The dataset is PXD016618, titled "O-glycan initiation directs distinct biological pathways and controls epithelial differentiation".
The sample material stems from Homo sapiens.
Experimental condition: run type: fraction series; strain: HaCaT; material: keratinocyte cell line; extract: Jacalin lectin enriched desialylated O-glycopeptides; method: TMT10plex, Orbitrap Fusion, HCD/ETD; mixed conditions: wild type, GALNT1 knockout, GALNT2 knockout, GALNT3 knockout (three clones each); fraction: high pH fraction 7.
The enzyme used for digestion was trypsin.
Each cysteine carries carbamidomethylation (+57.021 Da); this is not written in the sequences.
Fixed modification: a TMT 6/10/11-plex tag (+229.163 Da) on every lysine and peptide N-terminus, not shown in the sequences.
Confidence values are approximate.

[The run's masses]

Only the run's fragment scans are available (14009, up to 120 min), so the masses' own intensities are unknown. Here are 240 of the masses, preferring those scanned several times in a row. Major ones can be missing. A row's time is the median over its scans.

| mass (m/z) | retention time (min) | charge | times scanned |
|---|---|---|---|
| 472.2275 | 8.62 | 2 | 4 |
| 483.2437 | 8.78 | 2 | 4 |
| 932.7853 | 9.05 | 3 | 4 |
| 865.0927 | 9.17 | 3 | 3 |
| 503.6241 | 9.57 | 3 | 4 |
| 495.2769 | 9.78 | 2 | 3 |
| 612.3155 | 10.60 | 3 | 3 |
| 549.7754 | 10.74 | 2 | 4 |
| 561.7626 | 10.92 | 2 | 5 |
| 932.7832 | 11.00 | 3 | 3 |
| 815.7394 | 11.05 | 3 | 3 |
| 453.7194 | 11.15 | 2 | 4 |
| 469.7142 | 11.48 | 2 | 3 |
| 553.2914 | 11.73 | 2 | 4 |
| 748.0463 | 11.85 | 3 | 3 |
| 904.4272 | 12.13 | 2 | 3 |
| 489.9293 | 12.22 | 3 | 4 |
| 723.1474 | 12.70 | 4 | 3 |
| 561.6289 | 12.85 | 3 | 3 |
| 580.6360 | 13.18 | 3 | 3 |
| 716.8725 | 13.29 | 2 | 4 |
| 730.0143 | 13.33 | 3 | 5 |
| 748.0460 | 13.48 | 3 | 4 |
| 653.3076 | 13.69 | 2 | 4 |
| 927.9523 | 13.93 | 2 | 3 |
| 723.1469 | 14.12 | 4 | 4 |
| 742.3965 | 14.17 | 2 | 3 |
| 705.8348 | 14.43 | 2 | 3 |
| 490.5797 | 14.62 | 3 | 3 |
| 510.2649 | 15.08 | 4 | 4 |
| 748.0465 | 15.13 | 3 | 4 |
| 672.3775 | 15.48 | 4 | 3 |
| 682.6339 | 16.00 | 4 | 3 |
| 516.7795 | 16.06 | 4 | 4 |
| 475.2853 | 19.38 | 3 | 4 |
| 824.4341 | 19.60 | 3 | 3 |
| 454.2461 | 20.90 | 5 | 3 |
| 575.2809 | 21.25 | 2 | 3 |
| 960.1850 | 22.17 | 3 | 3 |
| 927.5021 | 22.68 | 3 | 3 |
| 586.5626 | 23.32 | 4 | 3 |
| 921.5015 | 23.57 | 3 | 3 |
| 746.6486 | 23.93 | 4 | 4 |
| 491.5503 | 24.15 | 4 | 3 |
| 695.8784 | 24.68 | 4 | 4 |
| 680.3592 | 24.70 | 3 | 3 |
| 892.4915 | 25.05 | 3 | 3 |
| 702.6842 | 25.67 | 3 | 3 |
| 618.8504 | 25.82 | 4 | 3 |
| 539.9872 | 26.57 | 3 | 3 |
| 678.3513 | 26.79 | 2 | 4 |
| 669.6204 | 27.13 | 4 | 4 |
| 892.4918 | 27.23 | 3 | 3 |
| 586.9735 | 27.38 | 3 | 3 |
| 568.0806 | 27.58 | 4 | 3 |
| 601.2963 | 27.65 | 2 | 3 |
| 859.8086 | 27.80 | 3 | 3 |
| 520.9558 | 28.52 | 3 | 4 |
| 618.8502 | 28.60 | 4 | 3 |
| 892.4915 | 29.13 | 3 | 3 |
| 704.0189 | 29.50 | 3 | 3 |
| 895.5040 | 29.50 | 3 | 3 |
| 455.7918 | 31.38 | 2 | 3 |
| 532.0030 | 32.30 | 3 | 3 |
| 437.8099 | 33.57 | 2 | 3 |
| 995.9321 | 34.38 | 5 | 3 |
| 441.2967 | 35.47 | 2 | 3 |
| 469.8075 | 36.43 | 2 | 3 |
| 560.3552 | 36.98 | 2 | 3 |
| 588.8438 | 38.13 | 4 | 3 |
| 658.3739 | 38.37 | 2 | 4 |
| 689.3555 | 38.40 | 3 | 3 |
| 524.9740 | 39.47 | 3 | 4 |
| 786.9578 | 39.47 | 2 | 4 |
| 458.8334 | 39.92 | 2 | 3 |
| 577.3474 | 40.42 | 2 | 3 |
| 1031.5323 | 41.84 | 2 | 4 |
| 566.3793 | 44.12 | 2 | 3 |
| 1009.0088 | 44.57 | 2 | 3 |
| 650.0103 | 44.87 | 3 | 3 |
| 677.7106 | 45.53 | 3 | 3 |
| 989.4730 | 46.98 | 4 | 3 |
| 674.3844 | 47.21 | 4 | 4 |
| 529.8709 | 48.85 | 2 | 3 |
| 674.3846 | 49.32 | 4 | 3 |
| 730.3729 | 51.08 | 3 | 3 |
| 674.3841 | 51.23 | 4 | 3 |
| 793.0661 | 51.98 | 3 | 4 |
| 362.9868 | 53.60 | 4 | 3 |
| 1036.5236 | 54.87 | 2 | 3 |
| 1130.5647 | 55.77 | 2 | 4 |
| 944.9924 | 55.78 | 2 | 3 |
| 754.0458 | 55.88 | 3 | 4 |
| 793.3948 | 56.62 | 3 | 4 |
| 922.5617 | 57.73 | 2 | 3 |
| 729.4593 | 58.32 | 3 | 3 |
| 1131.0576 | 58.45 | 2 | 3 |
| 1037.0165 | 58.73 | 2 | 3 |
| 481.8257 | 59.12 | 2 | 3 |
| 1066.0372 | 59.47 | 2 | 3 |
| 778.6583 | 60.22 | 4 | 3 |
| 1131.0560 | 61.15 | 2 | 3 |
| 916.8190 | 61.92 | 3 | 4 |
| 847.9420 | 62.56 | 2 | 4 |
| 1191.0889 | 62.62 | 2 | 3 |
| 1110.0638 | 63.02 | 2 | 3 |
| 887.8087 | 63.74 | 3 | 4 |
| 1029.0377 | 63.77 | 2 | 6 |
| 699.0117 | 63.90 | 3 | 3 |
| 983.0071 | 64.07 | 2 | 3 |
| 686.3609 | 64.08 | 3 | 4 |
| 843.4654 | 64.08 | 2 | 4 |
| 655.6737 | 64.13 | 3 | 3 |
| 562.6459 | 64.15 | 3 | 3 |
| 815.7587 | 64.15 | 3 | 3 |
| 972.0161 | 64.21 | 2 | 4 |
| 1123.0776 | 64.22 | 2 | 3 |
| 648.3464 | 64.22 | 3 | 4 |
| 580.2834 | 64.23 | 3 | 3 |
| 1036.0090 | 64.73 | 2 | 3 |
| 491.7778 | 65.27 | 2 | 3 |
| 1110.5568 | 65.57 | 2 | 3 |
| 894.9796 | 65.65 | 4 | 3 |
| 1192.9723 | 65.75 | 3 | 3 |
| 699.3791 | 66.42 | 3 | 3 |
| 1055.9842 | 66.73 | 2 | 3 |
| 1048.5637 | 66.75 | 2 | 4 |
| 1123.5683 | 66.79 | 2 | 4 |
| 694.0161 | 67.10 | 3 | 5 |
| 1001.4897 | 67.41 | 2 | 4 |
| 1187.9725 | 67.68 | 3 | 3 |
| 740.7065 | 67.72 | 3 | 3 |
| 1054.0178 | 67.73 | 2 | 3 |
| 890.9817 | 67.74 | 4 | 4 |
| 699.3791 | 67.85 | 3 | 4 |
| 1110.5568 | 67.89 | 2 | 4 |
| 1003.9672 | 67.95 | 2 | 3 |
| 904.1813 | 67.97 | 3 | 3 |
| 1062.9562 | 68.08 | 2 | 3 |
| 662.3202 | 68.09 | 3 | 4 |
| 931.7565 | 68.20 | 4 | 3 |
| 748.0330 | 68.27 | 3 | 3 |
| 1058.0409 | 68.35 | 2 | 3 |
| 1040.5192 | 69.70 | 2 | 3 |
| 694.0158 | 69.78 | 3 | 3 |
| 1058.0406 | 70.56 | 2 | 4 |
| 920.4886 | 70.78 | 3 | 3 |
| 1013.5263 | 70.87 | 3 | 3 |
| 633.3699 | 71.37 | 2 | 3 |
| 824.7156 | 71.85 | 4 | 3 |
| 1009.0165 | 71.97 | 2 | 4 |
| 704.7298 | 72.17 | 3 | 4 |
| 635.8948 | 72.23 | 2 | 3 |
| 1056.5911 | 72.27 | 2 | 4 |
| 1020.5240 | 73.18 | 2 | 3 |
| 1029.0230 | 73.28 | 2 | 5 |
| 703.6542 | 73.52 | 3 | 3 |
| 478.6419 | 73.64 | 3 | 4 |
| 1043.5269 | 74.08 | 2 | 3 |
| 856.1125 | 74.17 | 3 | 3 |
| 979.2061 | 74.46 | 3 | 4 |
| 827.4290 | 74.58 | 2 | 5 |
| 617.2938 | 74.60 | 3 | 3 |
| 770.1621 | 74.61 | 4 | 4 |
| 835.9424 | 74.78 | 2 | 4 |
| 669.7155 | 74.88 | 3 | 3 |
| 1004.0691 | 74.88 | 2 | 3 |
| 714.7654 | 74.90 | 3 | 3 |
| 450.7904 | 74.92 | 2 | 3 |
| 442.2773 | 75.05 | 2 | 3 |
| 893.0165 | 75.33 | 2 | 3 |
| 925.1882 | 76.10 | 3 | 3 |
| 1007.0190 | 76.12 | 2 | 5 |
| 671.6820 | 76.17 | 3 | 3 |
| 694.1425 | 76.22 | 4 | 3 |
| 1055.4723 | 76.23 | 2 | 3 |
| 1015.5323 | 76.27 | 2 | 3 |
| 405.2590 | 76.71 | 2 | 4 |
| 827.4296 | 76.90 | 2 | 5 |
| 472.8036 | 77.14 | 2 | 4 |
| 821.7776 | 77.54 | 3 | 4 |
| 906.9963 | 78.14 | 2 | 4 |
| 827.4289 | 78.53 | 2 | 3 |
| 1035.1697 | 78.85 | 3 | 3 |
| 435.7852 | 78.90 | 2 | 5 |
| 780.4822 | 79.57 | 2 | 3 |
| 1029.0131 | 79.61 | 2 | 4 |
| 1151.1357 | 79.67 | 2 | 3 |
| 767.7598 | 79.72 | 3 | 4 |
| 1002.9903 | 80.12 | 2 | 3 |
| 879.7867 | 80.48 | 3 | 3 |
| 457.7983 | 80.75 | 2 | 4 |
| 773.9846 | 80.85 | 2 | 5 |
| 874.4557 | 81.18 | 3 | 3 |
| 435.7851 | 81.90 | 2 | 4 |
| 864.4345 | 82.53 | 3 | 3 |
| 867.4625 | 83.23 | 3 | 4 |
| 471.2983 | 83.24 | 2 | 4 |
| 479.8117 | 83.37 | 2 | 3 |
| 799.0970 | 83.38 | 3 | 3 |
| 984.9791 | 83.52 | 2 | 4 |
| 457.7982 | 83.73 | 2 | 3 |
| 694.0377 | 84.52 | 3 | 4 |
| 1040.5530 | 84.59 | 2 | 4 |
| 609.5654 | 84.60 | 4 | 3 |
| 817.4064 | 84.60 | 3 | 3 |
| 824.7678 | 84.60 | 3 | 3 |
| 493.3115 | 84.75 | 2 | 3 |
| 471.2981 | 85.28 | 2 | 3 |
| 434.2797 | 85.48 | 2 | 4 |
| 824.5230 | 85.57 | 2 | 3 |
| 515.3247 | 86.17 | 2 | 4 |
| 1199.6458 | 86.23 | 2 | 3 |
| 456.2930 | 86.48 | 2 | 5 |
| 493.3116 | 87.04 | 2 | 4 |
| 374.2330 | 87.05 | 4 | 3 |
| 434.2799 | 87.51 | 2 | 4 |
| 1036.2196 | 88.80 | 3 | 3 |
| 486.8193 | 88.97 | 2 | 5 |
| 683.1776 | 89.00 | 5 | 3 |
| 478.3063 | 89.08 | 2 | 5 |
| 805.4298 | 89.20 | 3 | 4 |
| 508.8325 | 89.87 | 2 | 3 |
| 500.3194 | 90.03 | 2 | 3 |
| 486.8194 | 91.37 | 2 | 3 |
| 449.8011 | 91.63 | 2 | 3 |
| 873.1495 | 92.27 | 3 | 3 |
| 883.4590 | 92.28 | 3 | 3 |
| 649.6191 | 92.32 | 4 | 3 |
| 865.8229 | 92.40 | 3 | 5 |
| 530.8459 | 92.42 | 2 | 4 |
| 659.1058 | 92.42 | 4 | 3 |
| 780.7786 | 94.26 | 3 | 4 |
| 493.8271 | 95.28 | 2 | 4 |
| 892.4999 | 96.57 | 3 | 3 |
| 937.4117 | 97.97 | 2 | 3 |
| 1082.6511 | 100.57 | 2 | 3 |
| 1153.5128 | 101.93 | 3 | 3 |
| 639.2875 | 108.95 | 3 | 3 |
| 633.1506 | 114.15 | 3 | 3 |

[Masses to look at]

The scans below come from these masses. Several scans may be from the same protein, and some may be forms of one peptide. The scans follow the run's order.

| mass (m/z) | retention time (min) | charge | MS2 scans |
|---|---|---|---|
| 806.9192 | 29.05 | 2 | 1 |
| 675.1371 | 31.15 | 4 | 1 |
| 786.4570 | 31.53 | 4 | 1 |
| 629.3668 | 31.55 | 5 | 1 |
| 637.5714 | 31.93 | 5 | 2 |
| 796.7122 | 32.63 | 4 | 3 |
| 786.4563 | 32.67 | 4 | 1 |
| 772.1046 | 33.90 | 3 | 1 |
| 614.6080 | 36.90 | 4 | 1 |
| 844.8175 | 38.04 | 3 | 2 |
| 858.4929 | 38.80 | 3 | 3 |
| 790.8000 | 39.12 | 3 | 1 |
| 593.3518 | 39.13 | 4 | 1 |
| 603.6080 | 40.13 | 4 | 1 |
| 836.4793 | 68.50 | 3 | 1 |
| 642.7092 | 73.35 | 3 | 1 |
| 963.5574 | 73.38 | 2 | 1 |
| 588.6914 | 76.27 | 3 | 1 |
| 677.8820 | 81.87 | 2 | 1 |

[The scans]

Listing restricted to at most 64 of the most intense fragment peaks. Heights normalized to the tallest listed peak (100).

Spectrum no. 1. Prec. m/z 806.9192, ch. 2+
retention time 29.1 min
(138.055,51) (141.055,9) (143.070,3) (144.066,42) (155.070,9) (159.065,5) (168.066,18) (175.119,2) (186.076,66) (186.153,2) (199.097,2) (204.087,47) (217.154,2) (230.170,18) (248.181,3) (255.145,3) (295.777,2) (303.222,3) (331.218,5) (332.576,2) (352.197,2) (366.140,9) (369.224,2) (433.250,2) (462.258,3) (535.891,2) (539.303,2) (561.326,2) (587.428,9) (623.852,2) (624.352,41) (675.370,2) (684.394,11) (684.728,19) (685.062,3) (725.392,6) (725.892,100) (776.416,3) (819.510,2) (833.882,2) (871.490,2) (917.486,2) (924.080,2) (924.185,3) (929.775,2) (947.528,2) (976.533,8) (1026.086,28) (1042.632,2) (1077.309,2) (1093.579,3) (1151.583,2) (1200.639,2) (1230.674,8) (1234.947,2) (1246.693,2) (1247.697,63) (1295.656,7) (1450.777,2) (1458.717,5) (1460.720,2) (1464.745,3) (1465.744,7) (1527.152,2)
Assignments: 175.12 = y1+ +R, 917.49 = y8+, 331.22 = b1+ +T, 462.26 = b2+ +M, 561.33 = b3+ +V, 675.37 = b4+ +N, 776.42 = b5+ +T, 976.53 = b7+ +LS, 255.15 = y2-NH3+, 871.49 = b6-H2O+, 303.22 = a1+, 138.06 = HexNAc fragment, 144.07 = HexNAc fragment, 168.07 = HexNAc-2H2O, 186.08 = HexNAc-H2O, 204.09 = HexNAc, 366.14 = HexHexNAc, 624.35 = Y0++, 725.89 = Y1++, 1247.70 = Y0+, 1450.78 = Y1+, 230.17 = intact tag
Match: TMVNTLSPR plus O-linked sugar of composition HexNAc1Hex1 (+365.132 Da), site not determined 0.90
From: Alpha-N-acetylgalactosaminide alpha-2,6-sialyltransferase 1 (ST6GALNAC1, Q9NSC7)

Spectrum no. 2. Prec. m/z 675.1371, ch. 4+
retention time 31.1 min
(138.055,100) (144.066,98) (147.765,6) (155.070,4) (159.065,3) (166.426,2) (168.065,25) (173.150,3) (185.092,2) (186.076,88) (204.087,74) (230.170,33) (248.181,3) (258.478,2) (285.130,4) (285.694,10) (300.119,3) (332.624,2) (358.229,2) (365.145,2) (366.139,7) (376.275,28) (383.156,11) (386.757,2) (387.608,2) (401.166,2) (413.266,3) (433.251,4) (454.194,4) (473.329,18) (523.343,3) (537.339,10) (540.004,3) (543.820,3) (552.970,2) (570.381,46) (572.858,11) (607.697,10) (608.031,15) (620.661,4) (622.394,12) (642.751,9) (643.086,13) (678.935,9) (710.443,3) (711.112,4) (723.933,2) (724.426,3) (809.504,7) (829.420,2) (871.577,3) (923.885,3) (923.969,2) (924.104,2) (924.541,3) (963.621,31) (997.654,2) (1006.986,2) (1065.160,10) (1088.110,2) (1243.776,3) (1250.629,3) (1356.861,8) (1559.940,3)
Assignments: 376.28 = y1+ +K, 473.33 = y2+ +P, 570.38 = y3+ +P, 285.69 = y3++, 358.23 = b1+ +Q, 386.76 = b3++ +KG, 871.58 = b4+ +V, 537.34 = b6++ +TT, 572.86 = b7++ +A, 1243.78 = b8+ +V, 622.39 = b8++, 1356.86 = b9+ +I, 678.94 = b9++, 138.06 = HexNAc fragment, 144.07 = HexNAc fragment, 168.07 = HexNAc-2H2O, 186.08 = HexNAc-H2O, 204.09 = HexNAc, 366.14 = HexHexNAc, 642.75 = Y0+++, 710.44 = Y1+++, 963.62 = Y0++, 1065.16 = Y1++, 230.17 = intact tag, 643.09 = Y0+++ isotope
Match: QKGVTTAVIPPK with O-linked sugar of composition HexNAc3Hex1 (+771.291 Da); the site is not settled 0.90
From: Alpha-N-acetylgalactosaminide alpha-2,6-sialyltransferase 1 (ST6GALNAC1, Q9NSC7)

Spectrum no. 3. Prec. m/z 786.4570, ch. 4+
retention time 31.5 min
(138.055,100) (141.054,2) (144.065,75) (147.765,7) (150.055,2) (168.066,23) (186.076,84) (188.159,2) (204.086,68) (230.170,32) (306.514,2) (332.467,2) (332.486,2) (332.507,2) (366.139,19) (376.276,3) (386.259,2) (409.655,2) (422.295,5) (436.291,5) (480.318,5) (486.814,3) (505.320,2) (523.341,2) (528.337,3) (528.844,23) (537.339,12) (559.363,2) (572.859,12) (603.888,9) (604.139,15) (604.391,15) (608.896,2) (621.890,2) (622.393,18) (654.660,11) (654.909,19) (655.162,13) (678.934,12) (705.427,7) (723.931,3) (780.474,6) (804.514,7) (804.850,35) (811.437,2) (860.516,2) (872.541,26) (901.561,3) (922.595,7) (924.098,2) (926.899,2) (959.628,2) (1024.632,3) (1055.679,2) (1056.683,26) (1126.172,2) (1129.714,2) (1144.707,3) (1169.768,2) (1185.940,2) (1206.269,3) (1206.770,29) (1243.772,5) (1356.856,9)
Assignments: 376.28 = y1+ +K, 505.32 = y2+ +E, 959.63 = y4+ +PK, 480.32 = y4++, 1056.68 = y5+ +P, 528.84 = y5++, 1169.77 = y6+ +I, 436.29 = b4++, 486.81 = b5++ +T, 537.34 = b6++ +T, 1144.71 = b7+ +A, 572.86 = b7++, 1243.77 = b8+ +V, 622.39 = b8++, 1356.86 = b9+ +I, 678.93 = b9++, 528.34 = b6-H2O++, 138.06 = HexNAc fragment, 144.07 = HexNAc fragment, 168.07 = HexNAc-2H2O, 186.08 = HexNAc-H2O, 204.09 = HexNAc, 366.14 = HexHexNAc, 603.89 = Y0++++, 654.66 = Y1++++, 804.85 = Y0+++, 872.54 = Y1+++, 1206.77 = Y0++, 230.17 = intact tag, 604.14 = Y0++++ isotope, 604.39 = Y0++++ 2nd isotope, 654.91 = Y1++++ isotope, 655.16 = Y1++++ 2nd isotope
Match: QKGVTTAVIPPKEK with O-linked sugar of composition HexNAc2Hex2 (+730.264 Da) (unlocalised) 0.90
From: Alpha-N-acetylgalactosaminide alpha-2,6-sialyltransferase 1 (ST6GALNAC1, Q9NSC7)

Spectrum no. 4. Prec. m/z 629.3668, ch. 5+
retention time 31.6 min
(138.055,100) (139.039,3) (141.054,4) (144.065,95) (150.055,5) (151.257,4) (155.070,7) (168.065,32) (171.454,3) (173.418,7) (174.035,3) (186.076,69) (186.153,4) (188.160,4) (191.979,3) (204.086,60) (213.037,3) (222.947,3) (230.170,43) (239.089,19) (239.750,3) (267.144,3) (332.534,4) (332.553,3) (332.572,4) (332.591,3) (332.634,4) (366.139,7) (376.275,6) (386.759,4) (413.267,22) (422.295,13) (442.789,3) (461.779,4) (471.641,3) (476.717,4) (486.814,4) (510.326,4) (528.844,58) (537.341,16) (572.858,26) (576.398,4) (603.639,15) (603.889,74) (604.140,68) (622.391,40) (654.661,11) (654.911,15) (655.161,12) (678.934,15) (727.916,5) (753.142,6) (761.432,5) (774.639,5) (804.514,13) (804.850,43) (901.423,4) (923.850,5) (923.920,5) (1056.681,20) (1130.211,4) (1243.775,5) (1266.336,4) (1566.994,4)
Assignments: 376.28 = y1+ +K, 1056.68 = y5+, 528.84 = y5++, 386.76 = b3++ +QKG, 486.81 = b5++ +VT, 537.34 = b6++ +T, 572.86 = b7++ +A, 1243.78 = b8+ +V, 622.39 = b8++, 678.93 = b9++ +I, 138.06 = HexNAc fragment, 144.07 = HexNAc fragment, 168.07 = HexNAc-2H2O, 186.08 = HexNAc-H2O, 204.09 = HexNAc, 366.14 = HexHexNAc, 603.89 = Y0++++, 654.66 = Y1++++, 804.85 = Y0+++, 230.17 = intact tag, 604.14 = Y0++++ isotope, 654.91 = Y1++++ isotope, 655.16 = Y1++++ 2nd isotope
Match: QKGVTTAVIPPKEK with O-linked sugar of composition HexNAc2Hex2 (+730.264 Da); the site is not settled 0.90
From: Alpha-N-acetylgalactosaminide alpha-2,6-sialyltransferase 1 (ST6GALNAC1, Q9NSC7)

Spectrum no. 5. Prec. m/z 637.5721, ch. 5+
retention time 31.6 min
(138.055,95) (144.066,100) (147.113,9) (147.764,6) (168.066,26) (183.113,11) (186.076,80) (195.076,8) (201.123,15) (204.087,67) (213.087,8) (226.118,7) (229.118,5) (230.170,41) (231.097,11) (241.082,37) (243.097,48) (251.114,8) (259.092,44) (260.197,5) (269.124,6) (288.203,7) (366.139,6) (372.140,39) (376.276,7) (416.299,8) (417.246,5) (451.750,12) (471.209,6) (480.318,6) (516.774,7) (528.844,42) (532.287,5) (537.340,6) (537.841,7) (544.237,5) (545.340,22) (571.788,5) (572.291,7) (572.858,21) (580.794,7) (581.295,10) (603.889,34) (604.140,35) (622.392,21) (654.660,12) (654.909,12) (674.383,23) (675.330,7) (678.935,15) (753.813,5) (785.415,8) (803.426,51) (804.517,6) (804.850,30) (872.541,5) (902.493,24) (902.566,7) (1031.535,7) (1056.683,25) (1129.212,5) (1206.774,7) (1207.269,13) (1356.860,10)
Assignments: 376.28 = y1+ +K, 480.32 = y4++ +PKE, 1056.68 = y5+ +P, 528.84 = y5++, 537.34 = b6++, 572.86 = b7++ +A, 622.39 = b8++ +V, 1356.86 = b9+ +I, 678.94 = b9++, 138.06 = HexNAc fragment, 144.07 = HexNAc fragment, 168.07 = HexNAc-2H2O, 186.08 = HexNAc-H2O, 204.09 = HexNAc, 366.14 = HexHexNAc, 603.89 = Y0++++, 654.66 = Y1++++, 804.85 = Y0+++, 872.54 = Y1+++, 1206.77 = Y0++, 183.11 = internal VT-H2O, 201.12 = internal VT, 230.17 = intact tag, 537.84 = b6++ isotope, 604.14 = Y0++++ isotope, 654.91 = Y1++++ isotope, 1207.27 = Y0++ isotope
Match: QKGVTTAVIPPKEK + O-linked sugar of composition HexNAc3Hex1 (+771.291 Da) (site open) 0.90
From: Alpha-N-acetylgalactosaminide alpha-2,6-sialyltransferase 1 (ST6GALNAC1, Q9NSC7)

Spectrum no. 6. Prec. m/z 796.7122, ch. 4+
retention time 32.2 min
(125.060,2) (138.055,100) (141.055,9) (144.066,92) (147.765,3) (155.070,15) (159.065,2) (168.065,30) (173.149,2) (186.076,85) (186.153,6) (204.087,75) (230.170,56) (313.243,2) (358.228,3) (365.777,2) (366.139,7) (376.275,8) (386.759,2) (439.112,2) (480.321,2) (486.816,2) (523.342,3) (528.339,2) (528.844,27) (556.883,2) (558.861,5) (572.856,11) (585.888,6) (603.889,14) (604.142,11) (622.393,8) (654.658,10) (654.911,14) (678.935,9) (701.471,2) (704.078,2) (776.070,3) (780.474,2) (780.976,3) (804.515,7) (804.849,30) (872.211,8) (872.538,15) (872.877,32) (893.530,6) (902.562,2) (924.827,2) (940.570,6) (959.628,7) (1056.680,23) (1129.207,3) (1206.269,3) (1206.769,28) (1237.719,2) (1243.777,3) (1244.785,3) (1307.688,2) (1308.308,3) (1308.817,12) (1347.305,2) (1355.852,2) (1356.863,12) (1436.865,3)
Assignments: 376.28 = y1+ +K, 959.63 = y4+ +PKE, 480.32 = y4++, 1056.68 = y5+ +P, 528.84 = y5++, 358.23 = b1+ +Q, 386.76 = b3++ +KG, 486.82 = b5++ +VT, 572.86 = b7++ +TA, 1243.78 = b8+ +V, 622.39 = b8++, 1356.86 = b9+ +I, 678.94 = b9++, 528.34 = b6-H2O++, 138.06 = HexNAc fragment, 144.07 = HexNAc fragment, 168.07 = HexNAc-2H2O, 186.08 = HexNAc-H2O, 204.09 = HexNAc, 366.14 = HexHexNAc, 603.89 = Y0++++, 654.66 = Y1++++, 804.85 = Y0+++, 872.54 = Y1+++, 1206.77 = Y0++, 1308.31 = Y1++, 230.17 = intact tag, 604.14 = Y0++++ isotope, 654.91 = Y1++++ isotope, 872.88 = Y1+++ isotope, 1244.79 = b8+ isotope
Match: QKGVTTAVIPPKEK with O-linked sugar of composition HexNAc3Hex1 (+771.291 Da) (unlocalised) 0.90
From: Alpha-N-acetylgalactosaminide alpha-2,6-sialyltransferase 1 (ST6GALNAC1, Q9NSC7)

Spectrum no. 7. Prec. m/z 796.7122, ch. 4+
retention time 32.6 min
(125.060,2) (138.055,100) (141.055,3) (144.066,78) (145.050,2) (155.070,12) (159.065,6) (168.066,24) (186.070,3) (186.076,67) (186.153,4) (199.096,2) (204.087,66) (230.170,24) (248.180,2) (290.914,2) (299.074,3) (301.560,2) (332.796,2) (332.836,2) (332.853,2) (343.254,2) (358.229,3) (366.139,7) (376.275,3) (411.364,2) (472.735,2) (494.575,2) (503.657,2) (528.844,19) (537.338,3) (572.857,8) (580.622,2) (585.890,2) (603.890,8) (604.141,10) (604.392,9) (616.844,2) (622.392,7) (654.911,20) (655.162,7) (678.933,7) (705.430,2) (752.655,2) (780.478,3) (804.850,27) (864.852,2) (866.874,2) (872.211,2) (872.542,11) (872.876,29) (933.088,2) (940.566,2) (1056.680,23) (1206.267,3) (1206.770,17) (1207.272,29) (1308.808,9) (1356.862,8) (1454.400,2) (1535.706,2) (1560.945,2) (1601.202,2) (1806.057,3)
Assignments: 376.28 = y1+ +K, 1056.68 = y5+, 528.84 = y5++, 358.23 = b1+ +Q, 537.34 = b6++, 572.86 = b7++ +A, 622.39 = b8++ +V, 1356.86 = b9+ +I, 678.93 = b9++, 138.06 = HexNAc fragment, 144.07 = HexNAc fragment, 168.07 = HexNAc-2H2O, 186.08 = HexNAc-H2O, 204.09 = HexNAc, 366.14 = HexHexNAc, 603.89 = Y0++++, 804.85 = Y0+++, 872.54 = Y1+++, 1206.77 = Y0++, 230.17 = intact tag, 604.14 = Y0++++ isotope, 604.39 = Y0++++ 2nd isotope, 872.88 = Y1+++ isotope, 1207.27 = Y0++ isotope
Match: QKGVTTAVIPPKEK and O-linked sugar of composition HexNAc3Hex1 (+771.291 Da), position not fixed by the fragments 0.90
From: Alpha-N-acetylgalactosaminide alpha-2,6-sialyltransferase 1 (ST6GALNAC1, Q9NSC7)

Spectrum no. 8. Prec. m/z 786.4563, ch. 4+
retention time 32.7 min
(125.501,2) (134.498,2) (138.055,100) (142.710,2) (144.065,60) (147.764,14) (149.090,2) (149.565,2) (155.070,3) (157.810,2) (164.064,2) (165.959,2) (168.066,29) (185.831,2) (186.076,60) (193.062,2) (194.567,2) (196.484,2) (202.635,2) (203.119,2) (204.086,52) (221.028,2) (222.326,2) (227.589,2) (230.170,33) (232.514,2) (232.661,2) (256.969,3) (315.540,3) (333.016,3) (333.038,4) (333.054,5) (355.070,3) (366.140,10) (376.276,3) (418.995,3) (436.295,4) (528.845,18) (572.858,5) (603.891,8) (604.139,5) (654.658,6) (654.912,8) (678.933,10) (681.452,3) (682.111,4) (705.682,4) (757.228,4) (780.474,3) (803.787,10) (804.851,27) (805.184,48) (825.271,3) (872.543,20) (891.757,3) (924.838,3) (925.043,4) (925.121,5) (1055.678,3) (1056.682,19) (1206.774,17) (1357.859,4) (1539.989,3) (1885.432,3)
Assignments: none made
Match: unassigned

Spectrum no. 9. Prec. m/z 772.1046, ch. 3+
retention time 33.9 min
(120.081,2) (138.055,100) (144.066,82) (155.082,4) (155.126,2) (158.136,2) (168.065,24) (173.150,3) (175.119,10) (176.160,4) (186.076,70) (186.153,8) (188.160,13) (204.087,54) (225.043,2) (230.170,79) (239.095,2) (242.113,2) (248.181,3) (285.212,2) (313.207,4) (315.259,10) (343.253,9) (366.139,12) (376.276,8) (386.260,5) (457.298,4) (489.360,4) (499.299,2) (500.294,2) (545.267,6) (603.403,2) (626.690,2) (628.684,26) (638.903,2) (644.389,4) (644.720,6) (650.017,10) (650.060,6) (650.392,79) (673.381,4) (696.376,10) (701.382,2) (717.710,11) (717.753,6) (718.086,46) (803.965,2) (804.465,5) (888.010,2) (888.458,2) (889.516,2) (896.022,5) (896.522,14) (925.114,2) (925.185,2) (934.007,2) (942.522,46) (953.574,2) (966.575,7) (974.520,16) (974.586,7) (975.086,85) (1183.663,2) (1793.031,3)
Assignments: 376.28 = y1+ +K, 489.36 = y2+ +L, 603.40 = y3+ +N, 638.90 = y7++, 803.97 = y10++ +NSE, 343.25 = b1+ +I, 457.30 = b2+ +N, 888.46 = b6+, 315.26 = a1+, 138.06 = HexNAc fragment, 144.07 = HexNAc fragment, 168.07 = HexNAc-2H2O, 186.08 = HexNAc-H2O, 204.09 = HexNAc, 366.14 = HexHexNAc, 650.39 = Y0+++, 718.09 = Y1+++, 975.09 = Y0++, 230.17 = intact tag
Match: INSETNTKNLK plus O-linked sugar of composition HexNAc1Hex1 (+365.132 Da), site not determined 0.90
From: Glycoprotein endo-alpha-1,2-mannosidase (MANEA, Q5SRI9)

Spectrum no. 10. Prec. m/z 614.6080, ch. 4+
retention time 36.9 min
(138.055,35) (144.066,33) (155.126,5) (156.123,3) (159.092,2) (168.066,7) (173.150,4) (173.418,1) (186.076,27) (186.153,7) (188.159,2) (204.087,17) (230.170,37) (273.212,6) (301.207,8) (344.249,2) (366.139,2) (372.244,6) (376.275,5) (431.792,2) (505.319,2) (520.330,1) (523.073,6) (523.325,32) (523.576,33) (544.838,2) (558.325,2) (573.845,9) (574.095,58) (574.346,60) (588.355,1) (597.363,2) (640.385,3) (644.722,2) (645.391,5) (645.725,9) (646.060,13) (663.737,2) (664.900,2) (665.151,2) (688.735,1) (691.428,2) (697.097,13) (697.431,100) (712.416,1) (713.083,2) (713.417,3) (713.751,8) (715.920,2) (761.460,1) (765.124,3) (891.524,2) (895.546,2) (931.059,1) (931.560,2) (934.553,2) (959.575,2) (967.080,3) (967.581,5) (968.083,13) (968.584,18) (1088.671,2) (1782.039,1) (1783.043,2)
Assignments: 376.28 = y1+ +K, 505.32 = y2+ +E, 431.79 = y3++ +K, 1088.67 = y5+ +PE, 544.84 = y5++, 588.36 = y6++ +S, 895.55 = y9++ +AWK, 597.36 = y9+++, 301.21 = b1+ +A, 372.24 = b2+ +A, 558.33 = b3+ +W, 273.21 = a1+, 344.25 = a2+, 138.06 = HexNAc fragment, 144.07 = HexNAc fragment, 168.07 = HexNAc-2H2O, 186.08 = HexNAc-H2O, 204.09 = HexNAc, 366.14 = HexHexNAc, 523.33 = Y0++++, 574.10 = Y1++++, 697.43 = Y0+++, 765.12 = Y1+++, 159.09 = imm(W), 230.17 = intact tag, 523.58 = Y0++++ isotope, 574.35 = Y1++++ isotope
Match: AAWKS[Glycan:O-HexNAc1Hex1]PEKEK 0.90
From: Alpha-N-acetylgalactosaminide alpha-2,6-sialyltransferase 1 (ST6GALNAC1, Q9NSC7)

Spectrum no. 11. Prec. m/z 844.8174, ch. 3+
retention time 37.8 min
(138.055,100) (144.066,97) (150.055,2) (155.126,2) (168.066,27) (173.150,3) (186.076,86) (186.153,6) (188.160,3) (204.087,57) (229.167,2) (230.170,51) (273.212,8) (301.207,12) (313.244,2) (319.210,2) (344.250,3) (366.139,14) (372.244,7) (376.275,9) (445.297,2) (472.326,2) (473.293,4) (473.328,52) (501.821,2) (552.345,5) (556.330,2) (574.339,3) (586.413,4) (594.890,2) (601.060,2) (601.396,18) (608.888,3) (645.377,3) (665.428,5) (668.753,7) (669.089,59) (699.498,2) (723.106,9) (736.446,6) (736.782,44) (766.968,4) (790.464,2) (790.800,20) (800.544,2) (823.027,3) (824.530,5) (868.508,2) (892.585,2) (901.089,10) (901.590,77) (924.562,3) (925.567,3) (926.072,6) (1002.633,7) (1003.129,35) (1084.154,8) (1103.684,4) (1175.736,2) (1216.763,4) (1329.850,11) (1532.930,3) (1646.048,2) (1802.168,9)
Assignments: 376.28 = y1+ +K, 473.33 = y2+ +P, 586.41 = y3+ +I, 699.50 = y4+ +L, 800.54 = y5+ +T, 301.21 = b1+ +A, 372.24 = b2+ +A, 473.29 = b3+ +T, 574.34 = b4+ +T, 645.38 = b5+ +A, 1002.63 = b6+ +K, 501.82 = b6++, 1103.68 = b7+ +T, 552.35 = b7++, 1216.76 = b8+ +L, 608.89 = b8++, 1329.85 = b9+ +I, 665.43 = b9++, 556.33 = b4-H2O+, 273.21 = a1+, 344.25 = a2+, 445.30 = a3+, 138.06 = HexNAc fragment, 144.07 = HexNAc fragment, 168.07 = HexNAc-2H2O, 186.08 = HexNAc-H2O, 204.09 = HexNAc, 366.14 = HexHexNAc, 601.40 = Y0+++, 669.09 = Y1+++, 901.59 = Y0++, 1003.13 = Y1++, 1802.17 = Y0+, 230.17 = intact tag
Match: AATTAKTLIPK plus O-linked sugar of composition HexNAc2Hex2 (+730.264 Da), site not determined 0.90
From: Alpha-N-acetylgalactosaminide alpha-2,6-sialyltransferase 1 (ST6GALNAC1, Q9NSC7)

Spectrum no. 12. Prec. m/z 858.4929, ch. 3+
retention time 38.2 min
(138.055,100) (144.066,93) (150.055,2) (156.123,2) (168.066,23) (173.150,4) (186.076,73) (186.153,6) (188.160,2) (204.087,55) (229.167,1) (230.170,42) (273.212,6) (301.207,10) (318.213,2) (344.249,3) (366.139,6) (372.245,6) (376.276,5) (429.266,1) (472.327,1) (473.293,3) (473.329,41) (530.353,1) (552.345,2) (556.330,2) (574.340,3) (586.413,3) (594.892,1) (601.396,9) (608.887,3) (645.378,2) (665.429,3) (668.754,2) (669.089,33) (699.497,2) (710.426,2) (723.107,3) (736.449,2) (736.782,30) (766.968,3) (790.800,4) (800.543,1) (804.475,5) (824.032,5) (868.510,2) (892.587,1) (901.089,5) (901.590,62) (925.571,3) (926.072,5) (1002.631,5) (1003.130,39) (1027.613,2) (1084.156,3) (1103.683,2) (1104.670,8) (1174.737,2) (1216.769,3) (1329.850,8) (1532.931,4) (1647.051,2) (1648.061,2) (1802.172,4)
Assignments: 376.28 = y1+ +K, 473.33 = y2+ +P, 586.41 = y3+ +I, 699.50 = y4+ +L, 800.54 = y5+ +T, 301.21 = b1+ +A, 372.25 = b2+ +A, 473.29 = b3+ +T, 574.34 = b4+ +T, 645.38 = b5+ +A, 1002.63 = b6+ +K, 1103.68 = b7+ +T, 552.35 = b7++, 1216.77 = b8+ +L, 608.89 = b8++, 1329.85 = b9+ +I, 665.43 = b9++, 556.33 = b4-H2O+, 273.21 = a1+, 344.25 = a2+, 138.06 = HexNAc fragment, 144.07 = HexNAc fragment, 168.07 = HexNAc-2H2O, 186.08 = HexNAc-H2O, 204.09 = HexNAc, 366.14 = HexHexNAc, 601.40 = Y0+++, 669.09 = Y1+++, 901.59 = Y0++, 1003.13 = Y1++, 1802.17 = Y0+, 530.35 = internal TAK, 230.17 = intact tag
Match: AATTAKTLIPK with O-linked sugar of composition HexNAc3Hex1 (+771.291 Da); the site is not settled 0.90
From: Alpha-N-acetylgalactosaminide alpha-2,6-sialyltransferase 1 (ST6GALNAC1, Q9NSC7)

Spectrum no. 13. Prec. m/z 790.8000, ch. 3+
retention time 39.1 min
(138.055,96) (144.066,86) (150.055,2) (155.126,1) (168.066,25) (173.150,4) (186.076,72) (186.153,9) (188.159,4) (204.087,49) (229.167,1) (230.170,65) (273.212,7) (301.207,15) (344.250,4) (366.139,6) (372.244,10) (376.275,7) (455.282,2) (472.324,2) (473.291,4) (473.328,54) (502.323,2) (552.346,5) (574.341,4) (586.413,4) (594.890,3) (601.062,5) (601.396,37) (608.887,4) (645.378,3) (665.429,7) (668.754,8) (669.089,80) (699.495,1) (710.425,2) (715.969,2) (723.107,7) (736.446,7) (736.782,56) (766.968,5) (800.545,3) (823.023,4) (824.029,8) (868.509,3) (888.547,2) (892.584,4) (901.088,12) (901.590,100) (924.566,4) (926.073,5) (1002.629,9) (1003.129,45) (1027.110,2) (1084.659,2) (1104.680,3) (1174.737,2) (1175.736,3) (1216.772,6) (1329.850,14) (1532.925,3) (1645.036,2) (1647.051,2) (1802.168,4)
Assignments: 376.28 = y1+ +K, 473.33 = y2+ +P, 586.41 = y3+ +I, 699.50 = y4+ +L, 800.55 = y5+ +T, 715.97 = y9++, 301.21 = b1+ +A, 372.24 = b2+ +A, 473.29 = b3+ +T, 574.34 = b4+ +T, 645.38 = b5+ +A, 1002.63 = b6+ +K, 552.35 = b7++ +T, 1216.77 = b8+ +L, 608.89 = b8++, 1329.85 = b9+ +I, 665.43 = b9++, 455.28 = b3-H2O+, 273.21 = a1+, 344.25 = a2+, 138.06 = HexNAc fragment, 144.07 = HexNAc fragment, 168.07 = HexNAc-2H2O, 186.08 = HexNAc-H2O, 204.09 = HexNAc, 366.14 = HexHexNAc, 601.40 = Y0+++, 669.09 = Y1+++, 901.59 = Y0++, 1003.13 = Y1++, 1802.17 = Y0+, 230.17 = intact tag
Match: AATTAKTLIPK and O-linked sugar of composition HexNAc2Hex1 (+568.212 Da), position not fixed by the fragments 0.90
From: Alpha-N-acetylgalactosaminide alpha-2,6-sialyltransferase 1 (ST6GALNAC1, Q9NSC7)

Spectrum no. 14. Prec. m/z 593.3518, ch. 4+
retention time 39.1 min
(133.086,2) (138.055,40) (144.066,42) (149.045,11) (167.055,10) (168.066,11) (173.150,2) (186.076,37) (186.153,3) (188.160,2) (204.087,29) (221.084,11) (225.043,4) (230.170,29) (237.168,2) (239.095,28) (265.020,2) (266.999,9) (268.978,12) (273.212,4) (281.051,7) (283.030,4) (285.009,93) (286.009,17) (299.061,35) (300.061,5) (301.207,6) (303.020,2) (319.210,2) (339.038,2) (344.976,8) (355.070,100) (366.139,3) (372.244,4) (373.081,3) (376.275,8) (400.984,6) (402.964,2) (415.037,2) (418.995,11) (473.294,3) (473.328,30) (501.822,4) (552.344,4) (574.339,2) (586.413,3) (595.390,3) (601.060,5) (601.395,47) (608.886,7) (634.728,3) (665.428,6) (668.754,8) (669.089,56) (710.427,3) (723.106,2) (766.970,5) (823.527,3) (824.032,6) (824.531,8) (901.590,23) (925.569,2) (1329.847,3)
Assignments: 376.28 = y1+ +K, 473.33 = y2+ +P, 237.17 = y2++, 586.41 = y3+ +I, 301.21 = b1+ +A, 372.24 = b2+ +A, 473.29 = b3+ +T, 574.34 = b4+ +T, 501.82 = b6++ +AK, 552.34 = b7++ +T, 608.89 = b8++ +L, 1329.85 = b9+ +I, 665.43 = b9++, 273.21 = a1+, 138.06 = HexNAc fragment, 144.07 = HexNAc fragment, 168.07 = HexNAc-2H2O, 186.08 = HexNAc-H2O, 204.09 = HexNAc, 366.14 = HexHexNAc, 601.40 = Y0+++, 669.09 = Y1+++, 901.59 = Y0++, 230.17 = intact tag
Match: AATTAKTLIPK plus O-linked sugar of composition HexNAc2Hex1 (+568.212 Da), site not determined 0.90
From: Alpha-N-acetylgalactosaminide alpha-2,6-sialyltransferase 1 (ST6GALNAC1, Q9NSC7)

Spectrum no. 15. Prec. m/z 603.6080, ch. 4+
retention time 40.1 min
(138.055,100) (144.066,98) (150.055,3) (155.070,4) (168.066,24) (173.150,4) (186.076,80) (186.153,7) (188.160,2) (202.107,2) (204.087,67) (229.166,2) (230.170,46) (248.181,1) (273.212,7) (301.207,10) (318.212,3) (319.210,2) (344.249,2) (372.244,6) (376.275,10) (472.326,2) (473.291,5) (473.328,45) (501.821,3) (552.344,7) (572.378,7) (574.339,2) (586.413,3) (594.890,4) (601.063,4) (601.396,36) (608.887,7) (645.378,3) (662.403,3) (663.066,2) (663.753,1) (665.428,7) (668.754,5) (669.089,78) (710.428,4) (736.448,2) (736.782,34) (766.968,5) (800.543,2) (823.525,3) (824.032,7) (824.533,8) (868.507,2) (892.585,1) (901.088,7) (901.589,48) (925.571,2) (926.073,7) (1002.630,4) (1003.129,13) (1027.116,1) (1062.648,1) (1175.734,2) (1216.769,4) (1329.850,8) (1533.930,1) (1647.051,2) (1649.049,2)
Assignments: 376.28 = y1+ +K, 473.33 = y2+ +P, 586.41 = y3+ +I, 800.54 = y5+ +TL, 301.21 = b1+ +A, 372.24 = b2+ +A, 473.29 = b3+ +T, 574.34 = b4+ +T, 645.38 = b5+ +A, 1002.63 = b6+ +K, 501.82 = b6++, 552.34 = b7++ +T, 1216.77 = b8+ +L, 608.89 = b8++, 1329.85 = b9+ +I, 665.43 = b9++, 273.21 = a1+, 344.25 = a2+, 138.06 = HexNAc fragment, 144.07 = HexNAc fragment, 168.07 = HexNAc-2H2O, 186.08 = HexNAc-H2O, 204.09 = HexNAc, 601.40 = Y0+++, 669.09 = Y1+++, 901.59 = Y0++, 1003.13 = Y1++, 230.17 = intact tag
Match: AATTAKTLIPK with O-linked sugar of composition HexNAc3 (+609.238 Da); the site is not settled 0.90
From: Alpha-N-acetylgalactosaminide alpha-2,6-sialyltransferase 1 (ST6GALNAC1, Q9NSC7)

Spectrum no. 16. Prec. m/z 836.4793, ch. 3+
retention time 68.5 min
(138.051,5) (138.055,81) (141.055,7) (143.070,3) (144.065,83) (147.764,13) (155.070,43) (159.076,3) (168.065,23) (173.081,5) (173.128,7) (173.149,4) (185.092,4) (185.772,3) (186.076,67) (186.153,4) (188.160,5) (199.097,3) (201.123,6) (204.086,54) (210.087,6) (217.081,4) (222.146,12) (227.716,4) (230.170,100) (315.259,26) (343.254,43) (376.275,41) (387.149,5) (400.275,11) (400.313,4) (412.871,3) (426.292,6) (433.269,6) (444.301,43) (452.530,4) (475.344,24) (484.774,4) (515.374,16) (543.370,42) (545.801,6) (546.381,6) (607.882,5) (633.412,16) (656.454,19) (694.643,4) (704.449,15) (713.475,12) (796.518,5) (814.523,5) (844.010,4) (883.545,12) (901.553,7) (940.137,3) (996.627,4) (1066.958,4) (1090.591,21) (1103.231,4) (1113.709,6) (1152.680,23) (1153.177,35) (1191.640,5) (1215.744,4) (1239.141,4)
Assignments: 376.28 = y1+ +K, 475.34 = y2+ +V, 546.38 = y3+ +A, 633.41 = y4+ +S, 704.45 = y5+ +A, 1090.59 = y9+, 545.80 = y9++, 1191.64 = y10+ +T, 343.25 = b1+ +I, 444.30 = b2+ +T, 543.37 = b3+ +V, 656.45 = b4+ +I, 713.48 = b5+ +G, 814.52 = b6+ +T, 901.55 = b7+ +S, 1113.71 = b9+ +LV, 426.29 = b2-H2O+, 796.52 = b6-H2O+, 883.55 = b7-H2O+, 996.63 = b8-H2O+, 315.26 = a1+, 515.37 = a3+, 138.06 = HexNAc fragment, 144.07 = HexNAc fragment, 168.07 = HexNAc-2H2O, 186.08 = HexNAc-H2O, 204.09 = HexNAc, 1152.68 = Y0++, 159.08 = internal GT, 173.13 = internal TV-CO, 185.09 = internal PS, 201.12 = internal TV, 387.15 = internal PSSD, 230.17 = intact tag, 1153.18 = Y0++ isotope
Match: ITVIGTSLVTPSSDASAVK + O-linked sugar of composition HexNAc1 (+203.079 Da) (site open) 0.90
From: Mucin-16 (MUC16, Q8WXI7)

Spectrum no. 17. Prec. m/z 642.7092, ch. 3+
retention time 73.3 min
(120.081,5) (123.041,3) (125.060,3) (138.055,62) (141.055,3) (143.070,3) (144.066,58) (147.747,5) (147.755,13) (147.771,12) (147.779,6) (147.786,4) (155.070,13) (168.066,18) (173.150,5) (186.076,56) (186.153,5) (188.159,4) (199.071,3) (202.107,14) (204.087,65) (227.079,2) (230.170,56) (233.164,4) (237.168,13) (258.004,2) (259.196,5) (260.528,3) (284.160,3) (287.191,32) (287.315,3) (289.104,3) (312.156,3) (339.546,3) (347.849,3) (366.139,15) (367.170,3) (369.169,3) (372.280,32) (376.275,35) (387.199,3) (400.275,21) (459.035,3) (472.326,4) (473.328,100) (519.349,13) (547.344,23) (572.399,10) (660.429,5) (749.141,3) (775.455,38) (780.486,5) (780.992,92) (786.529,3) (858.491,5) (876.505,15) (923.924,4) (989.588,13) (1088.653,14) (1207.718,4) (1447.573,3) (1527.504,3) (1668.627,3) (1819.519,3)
Assignments: 376.28 = y1+ +K, 473.33 = y2+ +P, 237.17 = y2++, 572.40 = y3+ +V, 786.53 = y5+ +TI, 287.19 = b1+ +G, 400.28 = b2+ +I, 547.34 = b3+ +F, 660.43 = b4+ +L, 775.46 = b5+ +D, 876.51 = b6+ +T, 989.59 = b7+ +I, 1088.65 = b8+ +V, 858.49 = b6-H2O+, 259.20 = a1+, 372.28 = a2+, 519.35 = a3+, 138.06 = HexNAc fragment, 144.07 = HexNAc fragment, 168.07 = HexNAc-2H2O, 186.08 = HexNAc-H2O, 204.09 = HexNAc, 366.14 = HexHexNAc, 780.99 = Y0++, 120.08 = imm(F), 230.17 = intact tag
Match: GIFLDT[Glycan:O-HexNAc1Hex1]IVPK 0.90
From: Bone morphogenetic protein 1 (BMP1, P13497)

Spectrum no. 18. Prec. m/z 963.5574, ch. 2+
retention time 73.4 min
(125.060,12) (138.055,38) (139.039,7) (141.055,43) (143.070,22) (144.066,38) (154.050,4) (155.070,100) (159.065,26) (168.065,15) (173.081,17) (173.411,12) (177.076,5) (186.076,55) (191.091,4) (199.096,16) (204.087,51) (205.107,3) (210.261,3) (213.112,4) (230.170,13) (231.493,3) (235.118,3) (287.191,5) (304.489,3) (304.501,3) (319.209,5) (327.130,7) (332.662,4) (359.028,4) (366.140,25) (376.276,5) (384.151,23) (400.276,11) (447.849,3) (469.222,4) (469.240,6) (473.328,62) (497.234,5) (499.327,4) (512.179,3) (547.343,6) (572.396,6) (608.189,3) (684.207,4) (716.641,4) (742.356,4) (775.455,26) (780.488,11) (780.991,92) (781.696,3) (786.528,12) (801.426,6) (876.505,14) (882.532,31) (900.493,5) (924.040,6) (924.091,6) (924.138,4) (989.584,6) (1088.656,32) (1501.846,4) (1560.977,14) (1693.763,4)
Assignments: 376.28 = y1+ +K, 473.33 = y2+ +P, 572.40 = y3+ +V, 786.53 = y5+ +TI, 287.19 = b1+ +G, 400.28 = b2+ +I, 547.34 = b3+ +F, 775.46 = b5+ +LD, 876.51 = b6+ +T, 989.58 = b7+ +I, 1088.66 = b8+ +V, 138.06 = HexNAc fragment, 144.07 = HexNAc fragment, 168.07 = HexNAc-2H2O, 186.08 = HexNAc-H2O, 204.09 = HexNAc, 366.14 = HexHexNAc, 780.99 = Y0++, 882.53 = Y1++, 1560.98 = Y0+, 230.17 = intact tag
Match: GIFLDT[Glycan:O-HexNAc1Hex1]IVPK 0.90
From: Bone morphogenetic protein 1 (BMP1, P13497)

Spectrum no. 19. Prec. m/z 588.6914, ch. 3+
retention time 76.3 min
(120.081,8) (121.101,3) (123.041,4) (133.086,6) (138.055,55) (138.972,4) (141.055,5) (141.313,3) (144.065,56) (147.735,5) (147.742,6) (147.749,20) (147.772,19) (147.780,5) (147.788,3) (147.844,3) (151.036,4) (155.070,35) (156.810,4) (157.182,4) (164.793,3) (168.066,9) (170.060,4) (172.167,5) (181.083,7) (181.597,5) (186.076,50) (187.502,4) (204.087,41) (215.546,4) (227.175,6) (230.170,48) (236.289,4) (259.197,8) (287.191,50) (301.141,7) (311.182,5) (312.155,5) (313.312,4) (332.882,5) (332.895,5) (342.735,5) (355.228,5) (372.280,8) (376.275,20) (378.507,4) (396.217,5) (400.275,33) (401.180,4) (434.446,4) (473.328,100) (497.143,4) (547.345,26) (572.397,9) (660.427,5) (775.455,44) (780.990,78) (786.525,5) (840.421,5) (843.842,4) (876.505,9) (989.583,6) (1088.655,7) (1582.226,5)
Assignments: 376.28 = y1+ +K, 473.33 = y2+ +P, 572.40 = y3+ +V, 786.53 = y5+ +TI, 287.19 = b1+ +G, 400.28 = b2+ +I, 547.35 = b3+ +F, 660.43 = b4+ +L, 775.46 = b5+ +D, 876.51 = b6+ +T, 989.58 = b7+ +I, 1088.66 = b8+ +V, 259.20 = a1+, 372.28 = a2+, 138.06 = HexNAc fragment, 144.07 = HexNAc fragment, 168.07 = HexNAc-2H2O, 186.08 = HexNAc-H2O, 204.09 = HexNAc, 780.99 = Y0++, 120.08 = imm(F), 230.17 = intact tag
Match: GIFLDT[Glycan:O-HexNAc1]IVPK 0.90
From: Bone morphogenetic protein 1 (BMP1, P13497)

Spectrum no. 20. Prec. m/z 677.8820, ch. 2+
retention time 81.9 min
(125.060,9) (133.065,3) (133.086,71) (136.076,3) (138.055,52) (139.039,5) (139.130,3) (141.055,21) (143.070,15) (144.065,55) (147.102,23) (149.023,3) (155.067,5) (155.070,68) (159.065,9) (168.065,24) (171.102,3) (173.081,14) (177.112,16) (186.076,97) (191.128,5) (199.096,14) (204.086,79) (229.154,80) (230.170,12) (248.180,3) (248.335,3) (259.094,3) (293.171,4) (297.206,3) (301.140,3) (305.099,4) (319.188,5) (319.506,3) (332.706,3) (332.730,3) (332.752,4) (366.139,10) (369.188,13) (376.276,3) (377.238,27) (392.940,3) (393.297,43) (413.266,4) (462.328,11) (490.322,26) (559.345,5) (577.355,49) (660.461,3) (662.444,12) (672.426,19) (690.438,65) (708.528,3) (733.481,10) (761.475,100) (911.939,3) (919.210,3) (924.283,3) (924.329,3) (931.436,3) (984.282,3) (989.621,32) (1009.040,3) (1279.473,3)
Assignments: 229.15 = y2+ +PL, 377.24 = b1+ +F, 490.32 = b2+ +I, 577.36 = b3+ +S, 690.44 = b4+ +L, 761.48 = b5+ +A, 559.35 = b3-H2O+, 672.43 = b4-H2O+, 462.33 = a2+, 662.44 = a4+, 733.48 = a5+, 138.06 = HexNAc fragment, 144.07 = HexNAc fragment, 168.07 = HexNAc-2H2O, 186.08 = HexNAc-H2O, 204.09 = HexNAc, 366.14 = HexHexNAc, 989.62 = Y0+, 230.17 = intact tag
Match: FIS[Glycan:O-HexNAc1Hex1]LAPL 0.90
From: Isoform 2 of Solute carrier family 38 member 10 (SLC38A10, Q9HBR0-2)

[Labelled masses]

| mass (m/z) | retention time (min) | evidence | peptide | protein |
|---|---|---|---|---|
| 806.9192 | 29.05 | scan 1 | TMVNTLSPR + O-linked sugar of composition HexNAc1Hex1 (+365.132 Da) (site open) | ST6GALNAC1 |
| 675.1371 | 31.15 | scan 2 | QKGVTTAVIPPK plus O-linked sugar of composition HexNAc3Hex1 (+771.291 Da), site not determined | ST6GALNAC1 |
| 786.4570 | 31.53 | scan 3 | QKGVTTAVIPPKEK, carrying O-linked sugar of composition HexNAc2Hex2 (+730.264 Da) at an undetermined site | ST6GALNAC1 |
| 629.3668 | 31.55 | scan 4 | QKGVTTAVIPPKEK and O-linked sugar of composition HexNAc2Hex2 (+730.264 Da), position not fixed by the fragments | ST6GALNAC1 |
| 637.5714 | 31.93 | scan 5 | QKGVTTAVIPPKEK with O-linked sugar of composition HexNAc3Hex1 (+771.291 Da) (unlocalised) | ST6GALNAC1 |
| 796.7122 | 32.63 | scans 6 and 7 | QKGVTTAVIPPKEK and O-linked sugar of composition HexNAc3Hex1 (+771.291 Da), position not fixed by the fragments | ST6GALNAC1 |
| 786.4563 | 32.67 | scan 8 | unassigned | - |
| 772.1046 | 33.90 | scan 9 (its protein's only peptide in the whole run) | INSETNTKNLK with O-linked sugar of composition HexNAc1Hex1 (+365.132 Da); the site is not settled | MANEA (rests on one peptide) |
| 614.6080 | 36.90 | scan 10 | AAWKS[Glycan:O-HexNAc1Hex1]PEKEK | ST6GALNAC1 |
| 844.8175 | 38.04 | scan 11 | AATTAKTLIPK with O-linked sugar of composition HexNAc2Hex2 (+730.264 Da); the site is not settled | ST6GALNAC1 |
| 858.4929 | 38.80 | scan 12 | AATTAKTLIPK + O-linked sugar of composition HexNAc3Hex1 (+771.291 Da) (site open) | ST6GALNAC1 |
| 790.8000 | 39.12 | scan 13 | AATTAKTLIPK plus O-linked sugar of composition HexNAc2Hex1 (+568.212 Da), site not determined | ST6GALNAC1 |
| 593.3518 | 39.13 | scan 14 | AATTAKTLIPK, carrying O-linked sugar of composition HexNAc2Hex1 (+568.212 Da) at an undetermined site | ST6GALNAC1 |
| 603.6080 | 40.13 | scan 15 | AATTAKTLIPK with O-linked sugar of composition HexNAc3 (+609.238 Da); the site is not settled | ST6GALNAC1 |
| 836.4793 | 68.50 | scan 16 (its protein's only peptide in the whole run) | ITVIGTSLVTPSSDASAVK with O-linked sugar of composition HexNAc1 (+203.079 Da); the site is not settled | MUC16 (rests on one peptide) |
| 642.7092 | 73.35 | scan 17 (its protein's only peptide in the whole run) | GIFLDT[Glycan:O-HexNAc1Hex1]IVPK | BMP1 (rests on one peptide) |
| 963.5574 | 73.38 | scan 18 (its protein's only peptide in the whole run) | GIFLDT[Glycan:O-HexNAc1Hex1]IVPK | BMP1 (rests on one peptide) |
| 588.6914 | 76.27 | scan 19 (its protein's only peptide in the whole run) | GIFLDT[Glycan:O-HexNAc1]IVPK | BMP1 (rests on one peptide) |
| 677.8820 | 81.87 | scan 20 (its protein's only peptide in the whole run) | FIS[Glycan:O-HexNAc1Hex1]LAPL | SLC38A10 (rests on one peptide) |

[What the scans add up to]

- Scans 1, 2, 3, 4, 5, 6, 7, 10, 11, 12, 13, 14 and 15: 5 peptides of Alpha-N-acetylgalactosaminide alpha-2,6-sialyltransferase 1 (ST6GALNAC1, Q9NSC7). These scans cover residues 122-140, 188-198 and 216-229 of its 600 residues.